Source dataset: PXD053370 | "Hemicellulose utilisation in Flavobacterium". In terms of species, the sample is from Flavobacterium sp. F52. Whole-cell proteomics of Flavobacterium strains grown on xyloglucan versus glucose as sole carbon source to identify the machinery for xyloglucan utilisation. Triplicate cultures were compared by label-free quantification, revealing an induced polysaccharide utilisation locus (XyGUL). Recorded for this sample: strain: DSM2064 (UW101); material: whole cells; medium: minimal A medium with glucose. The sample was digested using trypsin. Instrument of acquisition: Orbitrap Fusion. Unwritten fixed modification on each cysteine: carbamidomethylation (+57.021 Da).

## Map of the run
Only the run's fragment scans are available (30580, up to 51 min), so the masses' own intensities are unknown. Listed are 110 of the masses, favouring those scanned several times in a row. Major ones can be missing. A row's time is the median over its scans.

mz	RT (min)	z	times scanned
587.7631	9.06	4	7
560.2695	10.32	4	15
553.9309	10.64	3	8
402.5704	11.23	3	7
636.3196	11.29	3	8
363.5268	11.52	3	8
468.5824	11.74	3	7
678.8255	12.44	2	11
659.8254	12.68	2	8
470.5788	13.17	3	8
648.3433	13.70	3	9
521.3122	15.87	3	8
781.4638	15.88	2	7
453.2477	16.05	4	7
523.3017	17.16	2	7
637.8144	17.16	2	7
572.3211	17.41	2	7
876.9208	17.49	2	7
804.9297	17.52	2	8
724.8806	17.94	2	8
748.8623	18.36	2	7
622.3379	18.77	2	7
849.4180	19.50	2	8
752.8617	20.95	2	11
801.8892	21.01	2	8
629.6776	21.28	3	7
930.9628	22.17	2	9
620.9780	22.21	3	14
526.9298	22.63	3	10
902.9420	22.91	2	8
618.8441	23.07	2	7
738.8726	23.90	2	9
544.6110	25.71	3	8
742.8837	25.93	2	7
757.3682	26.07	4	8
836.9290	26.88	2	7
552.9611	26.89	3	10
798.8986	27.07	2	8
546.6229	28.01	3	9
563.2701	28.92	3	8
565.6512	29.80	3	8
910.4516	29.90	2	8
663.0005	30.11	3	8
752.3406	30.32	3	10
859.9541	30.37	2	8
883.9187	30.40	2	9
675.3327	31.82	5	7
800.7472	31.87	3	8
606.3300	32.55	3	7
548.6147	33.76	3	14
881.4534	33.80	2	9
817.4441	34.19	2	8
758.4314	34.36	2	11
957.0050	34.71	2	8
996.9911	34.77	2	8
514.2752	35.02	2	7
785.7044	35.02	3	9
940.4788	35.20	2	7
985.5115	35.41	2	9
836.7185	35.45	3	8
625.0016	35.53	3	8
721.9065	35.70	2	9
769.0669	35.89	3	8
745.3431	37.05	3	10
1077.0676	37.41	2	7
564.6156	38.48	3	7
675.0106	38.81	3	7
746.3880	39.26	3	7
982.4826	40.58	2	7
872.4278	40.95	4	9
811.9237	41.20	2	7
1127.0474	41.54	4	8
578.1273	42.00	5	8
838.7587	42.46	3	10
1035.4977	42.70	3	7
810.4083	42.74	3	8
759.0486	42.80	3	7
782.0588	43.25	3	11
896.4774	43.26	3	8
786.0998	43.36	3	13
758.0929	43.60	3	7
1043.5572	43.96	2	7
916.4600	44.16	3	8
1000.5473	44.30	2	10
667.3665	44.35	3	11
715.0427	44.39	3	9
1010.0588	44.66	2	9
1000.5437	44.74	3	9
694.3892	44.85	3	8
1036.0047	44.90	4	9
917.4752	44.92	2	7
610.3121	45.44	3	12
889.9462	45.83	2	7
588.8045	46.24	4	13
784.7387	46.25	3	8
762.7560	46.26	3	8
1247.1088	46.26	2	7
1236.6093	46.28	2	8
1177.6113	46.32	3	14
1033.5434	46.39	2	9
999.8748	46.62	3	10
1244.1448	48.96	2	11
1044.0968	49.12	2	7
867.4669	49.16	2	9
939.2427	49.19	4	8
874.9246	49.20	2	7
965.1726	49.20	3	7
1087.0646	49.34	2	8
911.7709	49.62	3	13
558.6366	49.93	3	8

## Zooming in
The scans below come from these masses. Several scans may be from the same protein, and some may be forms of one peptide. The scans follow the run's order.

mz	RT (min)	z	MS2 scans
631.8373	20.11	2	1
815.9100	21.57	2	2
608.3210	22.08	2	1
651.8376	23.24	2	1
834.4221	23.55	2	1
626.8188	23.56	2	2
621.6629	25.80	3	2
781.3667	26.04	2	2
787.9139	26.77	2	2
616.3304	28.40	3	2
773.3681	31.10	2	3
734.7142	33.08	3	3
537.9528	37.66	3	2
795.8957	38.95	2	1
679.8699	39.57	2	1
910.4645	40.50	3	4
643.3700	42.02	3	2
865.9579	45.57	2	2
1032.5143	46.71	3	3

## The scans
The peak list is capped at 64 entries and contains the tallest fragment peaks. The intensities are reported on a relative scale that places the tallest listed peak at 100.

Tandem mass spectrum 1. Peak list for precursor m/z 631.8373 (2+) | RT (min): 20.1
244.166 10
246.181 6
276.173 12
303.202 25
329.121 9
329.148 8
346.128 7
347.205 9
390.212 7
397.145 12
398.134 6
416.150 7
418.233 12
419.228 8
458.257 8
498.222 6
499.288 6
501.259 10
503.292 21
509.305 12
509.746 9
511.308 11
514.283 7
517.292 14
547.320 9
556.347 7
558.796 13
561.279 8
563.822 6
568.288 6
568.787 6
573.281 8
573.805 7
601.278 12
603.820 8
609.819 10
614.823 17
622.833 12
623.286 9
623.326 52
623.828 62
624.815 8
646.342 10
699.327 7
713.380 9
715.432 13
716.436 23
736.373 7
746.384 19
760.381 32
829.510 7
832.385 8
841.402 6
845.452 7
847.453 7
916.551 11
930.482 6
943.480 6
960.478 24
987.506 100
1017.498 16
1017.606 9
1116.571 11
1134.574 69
Peptide matches:
1. KFGGINEVDGVK | near certain
Fragment annotation: y2 246.181, y3 303.202, y4 418.233, y5 517.292, y6 646.342, y7 760.381, y9 930.482, y10 987.506, y11 1134.574, b2 276.173, b4 390.212, b5 503.292, b7 746.384, b8 845.452, b9 960.478, b10 1017.498, b11 1116.571, b11^2 558.796, y5-H2O 499.288, parent-H2O^2 622.833, parent-NH3^2 623.326, parent-NH3^2 isotope 623.828

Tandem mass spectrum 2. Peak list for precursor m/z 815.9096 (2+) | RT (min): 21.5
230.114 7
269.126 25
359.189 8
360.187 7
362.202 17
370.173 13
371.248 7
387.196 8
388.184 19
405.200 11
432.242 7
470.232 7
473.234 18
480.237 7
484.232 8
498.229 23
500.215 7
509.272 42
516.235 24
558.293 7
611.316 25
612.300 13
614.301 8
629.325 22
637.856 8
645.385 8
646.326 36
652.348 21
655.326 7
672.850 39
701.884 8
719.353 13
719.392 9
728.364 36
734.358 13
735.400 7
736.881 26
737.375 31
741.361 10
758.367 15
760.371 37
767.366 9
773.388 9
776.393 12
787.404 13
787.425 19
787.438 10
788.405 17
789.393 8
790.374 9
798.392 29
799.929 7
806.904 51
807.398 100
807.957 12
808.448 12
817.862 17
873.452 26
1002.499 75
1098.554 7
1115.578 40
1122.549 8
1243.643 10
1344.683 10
Peptide matches:
1. GTQTQIELNHFSQK | near certain
Fragment annotation: y3 362.202, y4 509.272, y5 646.326, y6 760.371, y7 873.452, y8 1002.499, y9 1115.578, y9^2 558.293, y10 1243.643, y11 1344.683, y11^2 672.850, y12^2 736.881, y13^2 787.404, b4 388.184, b5 516.235, b6 629.325, b7 758.367, b10 1122.549, y9-NH3 1098.554, y12-NH3^2 728.364, b3-H2O 269.126, b4-H2O 370.173, b5-H2O 498.229, b6-H2O 611.316, b6-NH3 612.300, b13-NH3^2 734.358, a4 360.187, parent-H2O^2 806.904, parent-NH3^2 807.398, internal-TQ 230.114

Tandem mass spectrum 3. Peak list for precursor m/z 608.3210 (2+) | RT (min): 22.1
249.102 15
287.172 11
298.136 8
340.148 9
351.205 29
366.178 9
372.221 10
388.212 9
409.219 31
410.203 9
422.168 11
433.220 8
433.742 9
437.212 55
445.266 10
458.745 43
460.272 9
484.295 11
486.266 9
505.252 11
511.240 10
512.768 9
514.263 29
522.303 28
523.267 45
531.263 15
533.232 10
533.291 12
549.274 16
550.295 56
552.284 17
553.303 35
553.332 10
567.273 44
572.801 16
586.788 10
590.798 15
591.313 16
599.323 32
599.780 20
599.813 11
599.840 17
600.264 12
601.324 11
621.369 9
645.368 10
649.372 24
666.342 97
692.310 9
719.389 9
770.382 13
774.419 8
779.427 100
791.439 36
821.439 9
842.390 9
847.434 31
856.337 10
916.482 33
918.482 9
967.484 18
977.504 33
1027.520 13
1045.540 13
Peptide matches:
1. AVEHIVSEFGK | near certain
Fragment annotation: y3 351.205, y5 567.273, y6 666.342, y7 779.427, y8 916.482, y8^2 458.745, y9^2 523.267, y10^2 572.801, b4 437.212, b5 550.295, b8^2 433.220, y9-H2O 1027.520, y9-H2O^2 514.263, b8-H2O 847.434, a4 409.219, a5 522.303, internal-VEH 366.178

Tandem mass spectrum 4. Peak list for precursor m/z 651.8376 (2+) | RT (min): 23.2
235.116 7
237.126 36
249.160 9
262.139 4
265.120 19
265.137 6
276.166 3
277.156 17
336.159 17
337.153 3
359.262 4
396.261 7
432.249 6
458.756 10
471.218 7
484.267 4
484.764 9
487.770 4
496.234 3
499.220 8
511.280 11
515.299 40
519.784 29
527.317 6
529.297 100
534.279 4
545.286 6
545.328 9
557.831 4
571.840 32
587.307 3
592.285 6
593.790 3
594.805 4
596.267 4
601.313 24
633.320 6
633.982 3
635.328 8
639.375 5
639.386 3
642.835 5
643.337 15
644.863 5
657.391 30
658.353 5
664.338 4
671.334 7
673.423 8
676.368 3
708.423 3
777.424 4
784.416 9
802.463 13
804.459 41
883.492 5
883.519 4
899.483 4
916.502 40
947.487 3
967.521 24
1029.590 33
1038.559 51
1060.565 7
Peptide matches:
1. TYAYFKPGIDK | near certain
Protein: Putative lipoprotein (BB050_00696, A0A444W1B8, Flavobacterium anhuiense)
Fragment annotation: y2 262.139, y4 432.249, y5 529.297, y6 657.391, y7 804.459, y8 967.521, y8^2 484.267, y9 1038.559, y9^2 519.784, y10^2 601.313, b2 265.120, b3 336.159, b4 499.220, y5-H2O 511.280, y6-H2O 639.386, a2 237.126, parent-H2O^2 642.835, internal-KPGI 396.261

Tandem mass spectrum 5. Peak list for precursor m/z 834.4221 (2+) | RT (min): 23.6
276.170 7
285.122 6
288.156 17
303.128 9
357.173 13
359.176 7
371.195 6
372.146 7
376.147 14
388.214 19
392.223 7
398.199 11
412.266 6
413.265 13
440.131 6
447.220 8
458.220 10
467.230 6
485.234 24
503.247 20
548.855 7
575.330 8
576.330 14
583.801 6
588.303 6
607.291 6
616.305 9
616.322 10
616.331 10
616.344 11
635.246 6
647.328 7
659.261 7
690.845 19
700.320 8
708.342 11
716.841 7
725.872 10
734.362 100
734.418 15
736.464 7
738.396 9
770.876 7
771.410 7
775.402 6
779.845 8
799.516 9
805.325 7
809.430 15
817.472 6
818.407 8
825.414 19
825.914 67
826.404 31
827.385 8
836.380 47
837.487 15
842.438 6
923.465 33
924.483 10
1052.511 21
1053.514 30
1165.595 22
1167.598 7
Peptide matches:
1. SISSQIENAYYHKK | near certain
Fragment annotation: y3 412.266, y4 575.330, y5 738.396, y6 809.430, y7 923.465, y8 1052.511, y9 1165.595, y10^2 647.328, y11^2 690.845, y12^2 734.362, b3 288.156, b5 503.247, b6 616.331, b4-H2O 357.173, b5-H2O 485.234, parent-H2O^2 825.414, parent-NH3^2 825.914, internal-SSQ 303.128, internal-SQIE 458.220

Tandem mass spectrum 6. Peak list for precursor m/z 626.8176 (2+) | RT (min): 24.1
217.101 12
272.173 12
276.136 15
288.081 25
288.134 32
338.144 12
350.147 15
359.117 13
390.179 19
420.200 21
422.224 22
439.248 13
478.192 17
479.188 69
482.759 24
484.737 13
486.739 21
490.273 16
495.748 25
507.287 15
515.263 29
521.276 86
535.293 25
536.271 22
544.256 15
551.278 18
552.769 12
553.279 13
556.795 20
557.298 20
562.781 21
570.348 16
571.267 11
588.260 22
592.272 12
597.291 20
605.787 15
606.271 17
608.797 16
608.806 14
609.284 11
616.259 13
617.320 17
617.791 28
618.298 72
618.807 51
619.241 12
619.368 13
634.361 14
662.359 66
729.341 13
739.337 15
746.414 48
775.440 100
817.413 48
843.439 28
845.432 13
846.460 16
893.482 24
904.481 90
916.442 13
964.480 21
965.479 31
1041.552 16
Peptide matches: unknown

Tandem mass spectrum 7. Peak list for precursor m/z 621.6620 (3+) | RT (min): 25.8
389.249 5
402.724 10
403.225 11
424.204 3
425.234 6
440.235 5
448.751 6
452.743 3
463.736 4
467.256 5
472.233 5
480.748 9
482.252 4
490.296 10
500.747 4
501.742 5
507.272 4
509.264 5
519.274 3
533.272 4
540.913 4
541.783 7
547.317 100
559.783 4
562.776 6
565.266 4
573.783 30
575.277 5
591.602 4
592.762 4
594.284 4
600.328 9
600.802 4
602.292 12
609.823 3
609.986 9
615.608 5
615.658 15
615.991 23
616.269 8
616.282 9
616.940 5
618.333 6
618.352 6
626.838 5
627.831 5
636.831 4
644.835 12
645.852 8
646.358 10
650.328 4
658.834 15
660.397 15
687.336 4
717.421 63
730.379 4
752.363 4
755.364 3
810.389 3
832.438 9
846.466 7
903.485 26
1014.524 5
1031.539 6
Peptide matches:
1. KKEM(ox)IWQGEGIGTLTR | near certain
Protein: Putative lipoprotein (BB050_00696, A0A444W1B8, Flavobacterium anhuiense)
Fragment annotation: y3 389.249, y4 490.296, y5 547.317, y6 660.397, y7 717.421, y8 846.466, y9 903.485, y10 1031.539, b4 533.272, b5 646.358, b6 832.438, b7^2 480.748, b8^2 509.264, b9^2 573.783, b10^2 602.292, b11^2 658.834, b12^2 687.336, y10-NH3 1014.524, y10-H2O^2 507.272, y11-NH3^2 600.802, b7-NH3^2 472.233, b8-NH3^2 500.747, b9-NH3^2 565.266, b11-NH3^2 650.328, parent-CH4SO^3 600.328, parent-H2O^3 615.658, parent-NH3^3 615.991

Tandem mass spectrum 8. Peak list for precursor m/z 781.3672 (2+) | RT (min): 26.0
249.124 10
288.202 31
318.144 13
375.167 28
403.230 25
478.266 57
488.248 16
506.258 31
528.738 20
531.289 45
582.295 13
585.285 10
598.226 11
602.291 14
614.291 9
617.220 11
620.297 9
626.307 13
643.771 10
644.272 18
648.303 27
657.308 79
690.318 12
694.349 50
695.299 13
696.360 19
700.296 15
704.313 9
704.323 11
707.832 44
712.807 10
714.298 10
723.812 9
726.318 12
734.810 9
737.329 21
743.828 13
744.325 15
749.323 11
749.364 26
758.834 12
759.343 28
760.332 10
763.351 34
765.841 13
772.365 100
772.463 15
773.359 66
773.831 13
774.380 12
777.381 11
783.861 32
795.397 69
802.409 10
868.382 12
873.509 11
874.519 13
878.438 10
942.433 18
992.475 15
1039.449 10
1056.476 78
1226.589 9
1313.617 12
Peptide matches:
1. FTSGINM(ox)TYQDIR | near certain
Fragment annotation: y2 288.202, y3 403.230, y4 531.289, y5 694.349, y6 795.397, y7 942.433, y8 1056.476, y8^2 528.738, y9^2 585.285, y10 1226.589, y11 1313.617, y11^2 657.308, y12^2 707.832, b2 249.124, b5 506.258, b6 620.297, b8 868.382, y6-H2O 777.381, y7-CH4SO 878.438, y8-CH4SO 992.475, y8-NH3 1039.449, y11-H2O^2 648.303, b3-H2O 318.144, b4-H2O 375.167, b5-H2O 488.248, b6-H2O 602.291, b7-H2O 749.323, a5 478.266, parent-CH4SO^2 749.364, parent-H2O^2 772.365

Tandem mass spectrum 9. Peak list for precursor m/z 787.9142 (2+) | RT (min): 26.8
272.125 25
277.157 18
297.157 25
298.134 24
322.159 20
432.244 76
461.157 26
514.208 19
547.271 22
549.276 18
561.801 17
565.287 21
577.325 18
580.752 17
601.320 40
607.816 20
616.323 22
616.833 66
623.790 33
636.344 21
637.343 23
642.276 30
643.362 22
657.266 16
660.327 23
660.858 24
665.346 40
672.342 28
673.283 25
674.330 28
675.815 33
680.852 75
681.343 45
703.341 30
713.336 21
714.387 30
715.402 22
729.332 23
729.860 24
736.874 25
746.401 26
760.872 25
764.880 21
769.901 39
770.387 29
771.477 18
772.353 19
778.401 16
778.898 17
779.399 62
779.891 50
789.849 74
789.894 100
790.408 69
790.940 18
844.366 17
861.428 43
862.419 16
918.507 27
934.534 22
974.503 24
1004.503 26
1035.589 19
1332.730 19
Peptide matches:
1. TIEKELSNLDGVEK | very likely
Fragment annotation: y4 432.244, y5 547.271, y8 861.428, y9 974.503, y11^2 616.323, y12^2 680.852, b5 601.320, y11-NH3^2 607.816, y12-NH3^2 672.342, parent-H2O^2 778.898, parent-NH3^2 779.399, internal-DGV 272.125

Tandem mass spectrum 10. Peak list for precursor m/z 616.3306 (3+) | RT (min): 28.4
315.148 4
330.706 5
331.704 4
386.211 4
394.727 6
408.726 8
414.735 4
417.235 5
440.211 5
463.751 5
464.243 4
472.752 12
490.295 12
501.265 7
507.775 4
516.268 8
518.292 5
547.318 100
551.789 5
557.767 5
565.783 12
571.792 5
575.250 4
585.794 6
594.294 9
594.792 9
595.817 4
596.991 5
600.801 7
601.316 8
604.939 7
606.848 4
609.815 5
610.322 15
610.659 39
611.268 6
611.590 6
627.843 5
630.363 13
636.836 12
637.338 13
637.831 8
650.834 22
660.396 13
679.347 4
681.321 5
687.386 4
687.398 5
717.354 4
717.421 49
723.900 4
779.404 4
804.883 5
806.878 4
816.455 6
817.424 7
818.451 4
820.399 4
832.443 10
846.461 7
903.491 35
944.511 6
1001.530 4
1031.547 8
Compared with scan 7, this peptide measures about 15.99 Da lighter. Recurring here: scan 7's y4, y5, y6, y7, y8, y9 and y10. Shifted by that mass, divided by the ion's charge: scan 7's b5 to 630.363, b6 to 816.455, b7^2 to 472.752, b8^2 to 501.265, b9^2 to 565.783.
Peptide matches:
1. KKEMIWQGEGIGTLTR | near certain
Protein: Putative lipoprotein (BB050_00696, A0A444W1B8, Flavobacterium anhuiense)
Fragment annotation: y4 490.295, y5 547.318, y6 660.396, y6^2 330.706, y7 717.421, y8 846.461, y9 903.491, y10 1031.547, y10^2 516.268, b5 630.363, b6 816.455, b6^2 408.726, b7 944.511, b7^2 472.752, b8 1001.530, b8^2 501.265, b9^2 565.783, b10^2 594.294, b11^2 650.834, b12^2 679.347, y8-H2O^2 414.735, y11-NH3^2 600.801, b7-H2O^2 463.751, b7-NH3^2 464.243, b10-NH3^2 585.794, parent-H2O^3 610.322, parent-NH3^3 610.659, b10^2 isotope 594.792

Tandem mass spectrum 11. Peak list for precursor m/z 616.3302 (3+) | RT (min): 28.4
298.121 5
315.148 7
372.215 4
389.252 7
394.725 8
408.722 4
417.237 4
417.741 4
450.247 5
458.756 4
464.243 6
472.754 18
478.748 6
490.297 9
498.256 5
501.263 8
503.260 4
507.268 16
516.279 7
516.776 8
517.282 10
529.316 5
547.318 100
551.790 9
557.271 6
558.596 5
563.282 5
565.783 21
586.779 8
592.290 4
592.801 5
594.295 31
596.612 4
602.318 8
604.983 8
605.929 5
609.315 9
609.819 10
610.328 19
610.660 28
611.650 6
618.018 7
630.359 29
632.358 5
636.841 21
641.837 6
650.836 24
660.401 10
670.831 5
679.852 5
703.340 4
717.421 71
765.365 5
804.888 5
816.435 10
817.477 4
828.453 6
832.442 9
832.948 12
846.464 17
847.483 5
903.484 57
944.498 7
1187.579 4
Same precursor as scan 10 and at about the same time. Shared peaks include that scan's b11^2, y4, y5, y6, y7, y8, y9 and y10^2.
Peptide matches:
1. KKEMIWQGEGIGTLTR | near certain
Protein: Putative lipoprotein (BB050_00696, A0A444W1B8, Flavobacterium anhuiense)
Fragment annotation: y3 389.252, y4 490.297, y5 547.318, y6 660.401, y7 717.421, y8 846.464, y9 903.484, y10^2 516.279, y11^2 609.315, b4 517.282, b5 630.359, b6 816.435, b6^2 408.722, b7 944.498, b7^2 472.754, b8^2 501.263, b9^2 565.783, b10 1187.579, b10^2 594.295, b11^2 650.836, y8-H2O 828.453, y10-H2O^2 507.268, b7-NH3^2 464.243, b9-NH3^2 557.271, b11-H2O^2 641.837, b12-NH3^2 670.831, parent-H2O^3 610.328, parent-NH3^3 610.660, y10^2 isotope 516.776, y11^2 isotope 609.819

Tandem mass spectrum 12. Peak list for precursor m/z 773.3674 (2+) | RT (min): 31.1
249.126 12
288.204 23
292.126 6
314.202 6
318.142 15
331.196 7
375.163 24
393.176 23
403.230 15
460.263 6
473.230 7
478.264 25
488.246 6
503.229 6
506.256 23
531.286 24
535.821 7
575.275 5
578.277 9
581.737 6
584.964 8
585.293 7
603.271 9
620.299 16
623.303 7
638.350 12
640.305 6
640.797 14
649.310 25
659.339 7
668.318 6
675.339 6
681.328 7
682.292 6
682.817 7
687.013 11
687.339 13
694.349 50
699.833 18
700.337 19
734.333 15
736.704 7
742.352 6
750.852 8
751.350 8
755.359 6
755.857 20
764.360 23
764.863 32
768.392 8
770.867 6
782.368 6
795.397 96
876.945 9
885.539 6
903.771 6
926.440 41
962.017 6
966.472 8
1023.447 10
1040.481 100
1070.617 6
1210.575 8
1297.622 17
Compared with scan 8, this peptide measures about 16.00 Da lighter. Shared peaks include that scan's b2, b5, b6, y2, y3, y4, y5 and y6. Moved by the same mass, divided by the ion's charge: scan 8's y7 to 926.440, y8 to 1040.481, y10 to 1210.575, y11 to 1297.622, y11^2 to 649.310.
Peptide matches:
1. FTSGINMTYQDIR | near certain
Fragment annotation: y2 288.204, y3 403.230, y4 531.286, y5 694.349, y6 795.397, y7 926.440, y8 1040.481, y10 1210.575, y11 1297.622, y11^2 649.310, y12^2 699.833, b2 249.126, b4 393.176, b5 506.256, b6 620.299, b7 751.350, y8-NH3 1023.447, y11-H2O^2 640.305, y11-NH3^2 640.797, b3-H2O 318.142, b4-H2O 375.163, b5-H2O 488.246, b6-NH3 603.271, a5 478.264, parent-H2O^2 764.360, parent-NH3^2 764.863, y12^2 isotope 700.337

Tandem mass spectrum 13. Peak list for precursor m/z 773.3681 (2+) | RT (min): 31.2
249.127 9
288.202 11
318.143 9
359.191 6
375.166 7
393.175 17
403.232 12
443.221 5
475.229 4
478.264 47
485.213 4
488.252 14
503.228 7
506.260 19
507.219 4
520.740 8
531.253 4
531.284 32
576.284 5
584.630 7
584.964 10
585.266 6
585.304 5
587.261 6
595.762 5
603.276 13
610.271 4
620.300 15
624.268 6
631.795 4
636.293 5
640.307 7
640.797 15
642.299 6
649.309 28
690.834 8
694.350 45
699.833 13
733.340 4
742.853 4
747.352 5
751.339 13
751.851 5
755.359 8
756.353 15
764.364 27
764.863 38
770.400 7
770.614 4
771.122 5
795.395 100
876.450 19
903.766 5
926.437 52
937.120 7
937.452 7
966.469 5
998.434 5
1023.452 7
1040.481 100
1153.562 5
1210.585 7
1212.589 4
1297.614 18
The same precursor as scan 12 and at about the same time. The peaks in common include scan 12's y5, y6, y7, y8, y10, y11, y11^2 and y12^2.
Peptide matches:
1. FTSGINMTYQDIR | near certain
Fragment annotation: y2 288.202, y3 403.232, y4 531.284, y5 694.350, y6 795.395, y7 926.437, y8 1040.481, y8^2 520.740, y9 1153.562, y10 1210.585, y11 1297.614, y11^2 649.309, y12^2 699.833, b2 249.127, b4 393.175, b5 506.260, b6 620.300, b7 751.339, y8-NH3 1023.452, y11-H2O^2 640.307, y11-NH3^2 640.797, y12-H2O^2 690.834, b3-H2O 318.143, b4-H2O 375.166, b5-H2O 488.252, b6-NH3 603.276, b7-H2O 733.340, b9-NH3 998.434, a5 478.264, parent-H2O^2 764.364, parent-NH3^2 764.863, internal-TSGI 359.191

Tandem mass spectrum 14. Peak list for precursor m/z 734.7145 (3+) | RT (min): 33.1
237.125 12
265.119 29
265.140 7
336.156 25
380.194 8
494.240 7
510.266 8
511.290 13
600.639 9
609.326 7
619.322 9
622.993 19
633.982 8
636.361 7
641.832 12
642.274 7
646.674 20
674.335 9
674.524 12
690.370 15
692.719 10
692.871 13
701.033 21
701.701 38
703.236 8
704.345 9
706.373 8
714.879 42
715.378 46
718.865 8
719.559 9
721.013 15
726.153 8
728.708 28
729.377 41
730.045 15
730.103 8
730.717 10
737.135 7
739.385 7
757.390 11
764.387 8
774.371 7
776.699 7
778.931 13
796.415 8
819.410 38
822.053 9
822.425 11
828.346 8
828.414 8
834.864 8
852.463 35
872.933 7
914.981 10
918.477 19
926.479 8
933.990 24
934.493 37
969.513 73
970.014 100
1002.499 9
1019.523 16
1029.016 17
Against scan 4, this peptide measures about 899.46 Da heavier. Shared peaks include that scan's b2 and b3. Shifted by that mass, divided by the ion's charge: scan 4's y8^2 to 933.990 (y16^2 here), y9^2 to 969.513 (y17^2 here).
Peptide matches:
1. TYAYFKPGIDKVEISDLDK | very likely
Protein: Putative lipoprotein (BB050_00696, A0A444W1B8, Flavobacterium anhuiense)
Fragment annotation: y6 690.370, y7 819.410, y8 918.477, y13^2 714.879, y14^2 778.931, y15^2 852.463, y16^2 933.990, y17^2 969.513, y17^3 646.674, y18^3 701.033, b2 265.119, b3 336.156, b6 774.371, y13-NH3^2 706.373, b18-H2O^2 1019.523, a2 237.125, parent-H2O^3 728.708, internal-PGIDK 511.290, y13^2 isotope 715.378, y16^2 isotope 934.493, y17^2 isotope 970.014

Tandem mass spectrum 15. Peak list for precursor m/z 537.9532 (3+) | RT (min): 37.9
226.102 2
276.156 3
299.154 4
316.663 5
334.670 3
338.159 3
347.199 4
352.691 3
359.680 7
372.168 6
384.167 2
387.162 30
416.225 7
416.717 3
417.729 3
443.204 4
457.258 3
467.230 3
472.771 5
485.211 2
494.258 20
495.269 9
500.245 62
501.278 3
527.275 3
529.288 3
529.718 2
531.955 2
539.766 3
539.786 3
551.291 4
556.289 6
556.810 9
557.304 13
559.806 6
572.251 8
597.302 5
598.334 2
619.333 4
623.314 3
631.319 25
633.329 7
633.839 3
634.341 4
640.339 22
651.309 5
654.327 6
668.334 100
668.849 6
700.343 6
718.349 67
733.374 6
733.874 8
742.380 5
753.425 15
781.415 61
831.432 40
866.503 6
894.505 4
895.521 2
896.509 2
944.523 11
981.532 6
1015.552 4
Peptide matches:
1. RDDIPALISHFAEK | near certain
Fragment annotation: y2 276.156, y3 347.199, y4 494.258, y5 631.319, y6 718.349, y6^2 359.680, y7 831.432, y7^2 416.225, y8 944.523, y8^2 472.771, y9 1015.552, y10^2 556.810, b3 387.162, b4 500.245, b5 597.302, b5^2 299.154, b6 668.334, b6^2 334.670, b7 781.415, b8 894.505, b9 981.532, b10^2 559.806, b11^2 633.329, b12^2 668.849, b13^2 733.374, y6-H2O 700.343, b6-NH3 651.309, b10-NH3^2 551.291, a6 640.339, a7 753.425, a8 866.503, parent-H2O^3 531.955, internal-SHF 372.168, internal-SHFA 443.204, internal-HFAE 485.211, b13^2 isotope 733.874

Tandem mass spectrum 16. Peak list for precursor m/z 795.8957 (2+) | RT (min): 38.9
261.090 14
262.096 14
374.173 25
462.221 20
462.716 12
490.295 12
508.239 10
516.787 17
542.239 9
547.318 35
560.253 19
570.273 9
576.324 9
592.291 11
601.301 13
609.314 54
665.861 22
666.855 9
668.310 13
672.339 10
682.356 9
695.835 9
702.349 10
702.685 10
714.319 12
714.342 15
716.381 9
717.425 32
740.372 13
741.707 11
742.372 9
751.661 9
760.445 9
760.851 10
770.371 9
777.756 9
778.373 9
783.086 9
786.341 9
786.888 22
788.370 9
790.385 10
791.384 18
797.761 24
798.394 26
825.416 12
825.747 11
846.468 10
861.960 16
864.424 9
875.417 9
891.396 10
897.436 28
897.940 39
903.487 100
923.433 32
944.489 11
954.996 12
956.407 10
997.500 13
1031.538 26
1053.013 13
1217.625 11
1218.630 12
Relative to scan 11, the neutral mass is about 256.19 Da lighter. Recurring here: scan 11's y4, y5, y7, y8, y9 and y11^2. Shifted by that mass: scan 11's b4 to 261.090 (b2 here), b5 to 374.173 (b3 here), b6 to 560.253 (b4 here).
Peptide matches:
1. EMIWQGEGIGTLTR | near certain
Protein: Putative lipoprotein (BB050_00696, A0A444W1B8, Flavobacterium anhuiense)
Fragment annotation: y4 490.295, y5 547.318, y7 717.425, y8 846.468, y9 903.487, y10 1031.538, y11 1217.625, y11^2 609.314, y12^2 665.861, b2 261.090, b3 374.173, b4 560.253, b4-H2O 542.239, parent-H2O^2 786.888, y11 isotope 1218.630

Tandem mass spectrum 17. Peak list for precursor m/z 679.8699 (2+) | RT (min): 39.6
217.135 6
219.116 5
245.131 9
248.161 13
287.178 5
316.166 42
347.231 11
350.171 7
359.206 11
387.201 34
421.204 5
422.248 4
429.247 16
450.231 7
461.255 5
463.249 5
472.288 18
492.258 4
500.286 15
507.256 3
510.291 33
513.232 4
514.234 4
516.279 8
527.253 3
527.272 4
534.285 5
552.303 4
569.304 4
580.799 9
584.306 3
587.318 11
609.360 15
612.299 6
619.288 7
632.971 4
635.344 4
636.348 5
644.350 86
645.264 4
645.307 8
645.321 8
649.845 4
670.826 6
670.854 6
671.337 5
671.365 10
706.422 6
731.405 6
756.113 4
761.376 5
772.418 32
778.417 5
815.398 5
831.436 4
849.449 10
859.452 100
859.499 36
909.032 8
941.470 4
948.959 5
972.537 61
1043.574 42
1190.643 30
Peptide matches:
1. APFALSYVYVTK | near certain
Fragment annotation: y2 248.161, y3 347.231, y4 510.291, y5 609.360, y6 772.418, y7 859.452, y8 972.537, y9 1043.574, y10 1190.643, y11^2 644.350, b3 316.166, b4 387.201, b5 500.286, b6 587.318, b8 849.449, y11-H2O^2 635.344, b6-H2O 569.304, b8-H2O 831.436, a4 359.206, a5 472.288, internal-SYV 350.171, internal-PFAL 429.247, internal-SYVY 513.232, internal-PFALS 516.279

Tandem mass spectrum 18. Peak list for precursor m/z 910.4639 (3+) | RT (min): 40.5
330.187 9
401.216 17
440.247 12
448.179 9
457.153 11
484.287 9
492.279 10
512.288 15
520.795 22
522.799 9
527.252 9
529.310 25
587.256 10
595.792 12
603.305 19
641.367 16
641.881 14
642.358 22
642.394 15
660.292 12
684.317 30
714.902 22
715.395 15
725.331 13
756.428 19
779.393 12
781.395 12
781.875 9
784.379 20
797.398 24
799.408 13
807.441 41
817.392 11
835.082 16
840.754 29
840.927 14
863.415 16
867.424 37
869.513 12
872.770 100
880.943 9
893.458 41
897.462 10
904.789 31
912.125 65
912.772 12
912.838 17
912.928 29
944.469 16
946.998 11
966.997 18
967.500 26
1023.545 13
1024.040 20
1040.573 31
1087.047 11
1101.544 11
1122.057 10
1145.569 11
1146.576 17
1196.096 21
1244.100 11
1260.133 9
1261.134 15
Peptide matches:
1. LPQTDELFGDGQFIQGNLNLKPER | near certain
Fragment annotation: y3 401.216, y4 529.310, y5 642.394, y6 756.428, y7 869.513, y8^2 492.279, y9 1040.573, y9^2 520.795, y11^2 641.367, y12^2 714.902, y14^2 807.441, y16^2 893.458, y17^2 966.997, y18^2 1023.545, y20^2 1145.569, y21^2 1196.096, y22^2 1260.133, y23^3 872.770, b4 440.247, b6 684.317, b7 797.398, b8 944.469, y4-NH3 512.288, b7-H2O 779.393, parent-NH3^3 904.789, internal-DGQF 448.179, y17^2 isotope 967.500, y18^2 isotope 1024.040

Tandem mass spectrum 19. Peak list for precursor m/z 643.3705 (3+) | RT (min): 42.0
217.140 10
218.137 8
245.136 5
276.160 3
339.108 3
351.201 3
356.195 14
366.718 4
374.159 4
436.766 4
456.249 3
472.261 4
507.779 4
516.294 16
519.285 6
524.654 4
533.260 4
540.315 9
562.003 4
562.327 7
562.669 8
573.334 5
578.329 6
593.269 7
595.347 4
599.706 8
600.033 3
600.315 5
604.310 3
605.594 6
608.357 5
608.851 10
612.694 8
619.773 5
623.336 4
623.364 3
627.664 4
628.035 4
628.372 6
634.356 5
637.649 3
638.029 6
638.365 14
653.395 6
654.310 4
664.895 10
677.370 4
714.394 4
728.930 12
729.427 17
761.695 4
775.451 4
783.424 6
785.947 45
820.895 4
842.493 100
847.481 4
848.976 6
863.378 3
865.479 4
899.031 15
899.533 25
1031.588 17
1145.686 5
Peptide matches:
1. MIINQIAIPDKLNLFGK | near certain
Fragment annotation: y3 351.201, y5 578.329, y9 1031.588, y9^2 516.294, y11^2 608.357, y12^2 664.895, y13^2 728.930, y14^2 785.947, y15^2 842.493, y16^2 899.031, b2 245.136, b4 472.261, b5 600.315, y9-NH3^2 507.779, a2 217.140, internal-INQ 356.195, y13^2 isotope 729.427, y16^2 isotope 899.533

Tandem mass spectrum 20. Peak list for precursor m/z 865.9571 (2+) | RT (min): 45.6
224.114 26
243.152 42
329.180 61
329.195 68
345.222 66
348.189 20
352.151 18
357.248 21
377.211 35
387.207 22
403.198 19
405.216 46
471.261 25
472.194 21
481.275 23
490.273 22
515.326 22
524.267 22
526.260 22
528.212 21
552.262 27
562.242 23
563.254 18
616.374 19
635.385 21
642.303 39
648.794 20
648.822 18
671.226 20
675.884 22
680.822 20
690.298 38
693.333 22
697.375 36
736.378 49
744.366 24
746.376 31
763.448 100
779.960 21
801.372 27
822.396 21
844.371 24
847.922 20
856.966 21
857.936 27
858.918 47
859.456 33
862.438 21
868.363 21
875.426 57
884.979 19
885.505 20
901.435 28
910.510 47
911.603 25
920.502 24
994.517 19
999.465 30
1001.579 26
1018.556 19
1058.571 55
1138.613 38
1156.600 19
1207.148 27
Peptide matches:
1. LQSYTDLFFTAVLGR | near certain
Fragment annotation: y3 345.222, y5 515.326, y6 616.374, y7 763.448, y8 910.510, y10 1138.613, b3 329.180, y13-H2O^2 736.378, b6-H2O 690.298

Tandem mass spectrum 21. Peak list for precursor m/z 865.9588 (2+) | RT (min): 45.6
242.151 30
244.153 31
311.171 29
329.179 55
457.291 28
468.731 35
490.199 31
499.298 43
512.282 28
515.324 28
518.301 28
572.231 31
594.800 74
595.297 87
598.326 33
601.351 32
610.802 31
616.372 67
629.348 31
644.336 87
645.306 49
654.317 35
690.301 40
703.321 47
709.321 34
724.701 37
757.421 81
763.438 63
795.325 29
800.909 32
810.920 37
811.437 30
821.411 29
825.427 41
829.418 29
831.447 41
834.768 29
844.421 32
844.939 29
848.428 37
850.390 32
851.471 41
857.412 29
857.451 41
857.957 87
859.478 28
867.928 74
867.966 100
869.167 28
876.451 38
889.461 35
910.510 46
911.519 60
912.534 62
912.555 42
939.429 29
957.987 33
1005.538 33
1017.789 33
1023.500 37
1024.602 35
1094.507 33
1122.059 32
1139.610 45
Same precursor as scan 20 and at about the same time. Shared peaks include scan 20's b3, y5, y6, y7 and y8.
Peptide matches:
1. LQSYTDLFFTAVLGR | very likely
Fragment annotation: y5 515.324, y6 616.372, y7 763.438, y8 910.510, b2 242.151, b3 329.179, y14-NH3^2 800.909, b3-H2O 311.171, b6-H2O 690.301, parent-NH3^2 857.451

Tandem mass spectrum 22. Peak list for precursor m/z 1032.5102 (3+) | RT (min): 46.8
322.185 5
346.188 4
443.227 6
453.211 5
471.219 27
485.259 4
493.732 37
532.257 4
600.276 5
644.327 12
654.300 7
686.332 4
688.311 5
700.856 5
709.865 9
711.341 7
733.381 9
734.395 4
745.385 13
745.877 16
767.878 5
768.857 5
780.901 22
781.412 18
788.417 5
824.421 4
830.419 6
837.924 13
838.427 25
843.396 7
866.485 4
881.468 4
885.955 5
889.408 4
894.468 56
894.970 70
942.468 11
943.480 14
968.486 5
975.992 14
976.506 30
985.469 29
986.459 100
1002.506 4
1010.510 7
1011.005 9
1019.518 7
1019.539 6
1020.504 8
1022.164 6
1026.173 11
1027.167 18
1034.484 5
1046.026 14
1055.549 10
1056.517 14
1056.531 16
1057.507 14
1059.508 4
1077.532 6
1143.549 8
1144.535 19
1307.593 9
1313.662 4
Peptide matches: no confident match
Some peaks fit a peptide that may have been co-isolated: GIDGQPQFVISYIAANLYSAPTTSNYFR (3+, m/z 1031.85): y2 322.185, b5 471.219, b8 843.396, b9 942.468, y8 985.469, b10 1055.549, y9 1056.517, y10 1143.549

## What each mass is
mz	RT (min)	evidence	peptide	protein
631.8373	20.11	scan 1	KFGGINEVDGVK	-
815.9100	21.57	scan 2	GTQTQIELNHFSQK	-
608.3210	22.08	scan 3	AVEHIVSEFGK	-
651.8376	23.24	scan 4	TYAYFKPGIDK	Putative lipoprotein (A0A444W1B8)
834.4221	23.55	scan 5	SISSQIENAYYHKK	-
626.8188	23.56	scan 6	unknown	-
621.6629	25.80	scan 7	KKEM(ox)IWQGEGIGTLTR	Putative lipoprotein (A0A444W1B8)
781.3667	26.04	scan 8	FTSGINM(ox)TYQDIR	-
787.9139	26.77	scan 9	TIEKELSNLDGVEK	-
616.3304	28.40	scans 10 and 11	KKEMIWQGEGIGTLTR	Putative lipoprotein (A0A444W1B8)
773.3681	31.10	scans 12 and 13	FTSGINMTYQDIR	-
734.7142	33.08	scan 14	TYAYFKPGIDKVEISDLDK	Putative lipoprotein (A0A444W1B8)
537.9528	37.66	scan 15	RDDIPALISHFAEK	-
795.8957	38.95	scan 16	EMIWQGEGIGTLTR	Putative lipoprotein (A0A444W1B8)
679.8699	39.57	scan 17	APFALSYVYVTK	-
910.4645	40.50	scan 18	LPQTDELFGDGQFIQGNLNLKPER	-
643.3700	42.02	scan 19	MIINQIAIPDKLNLFGK	-
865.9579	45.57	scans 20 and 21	LQSYTDLFFTAVLGR	-
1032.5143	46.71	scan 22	unknown	-

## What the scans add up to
- Scans 4, 7, 10, 11, 14 and 16: 4 peptides of Putative lipoprotein (BB050_00696, A0A444W1B8, Flavobacterium anhuiense). These scans cover residues 38-56 and 138-153 of its 178 residues.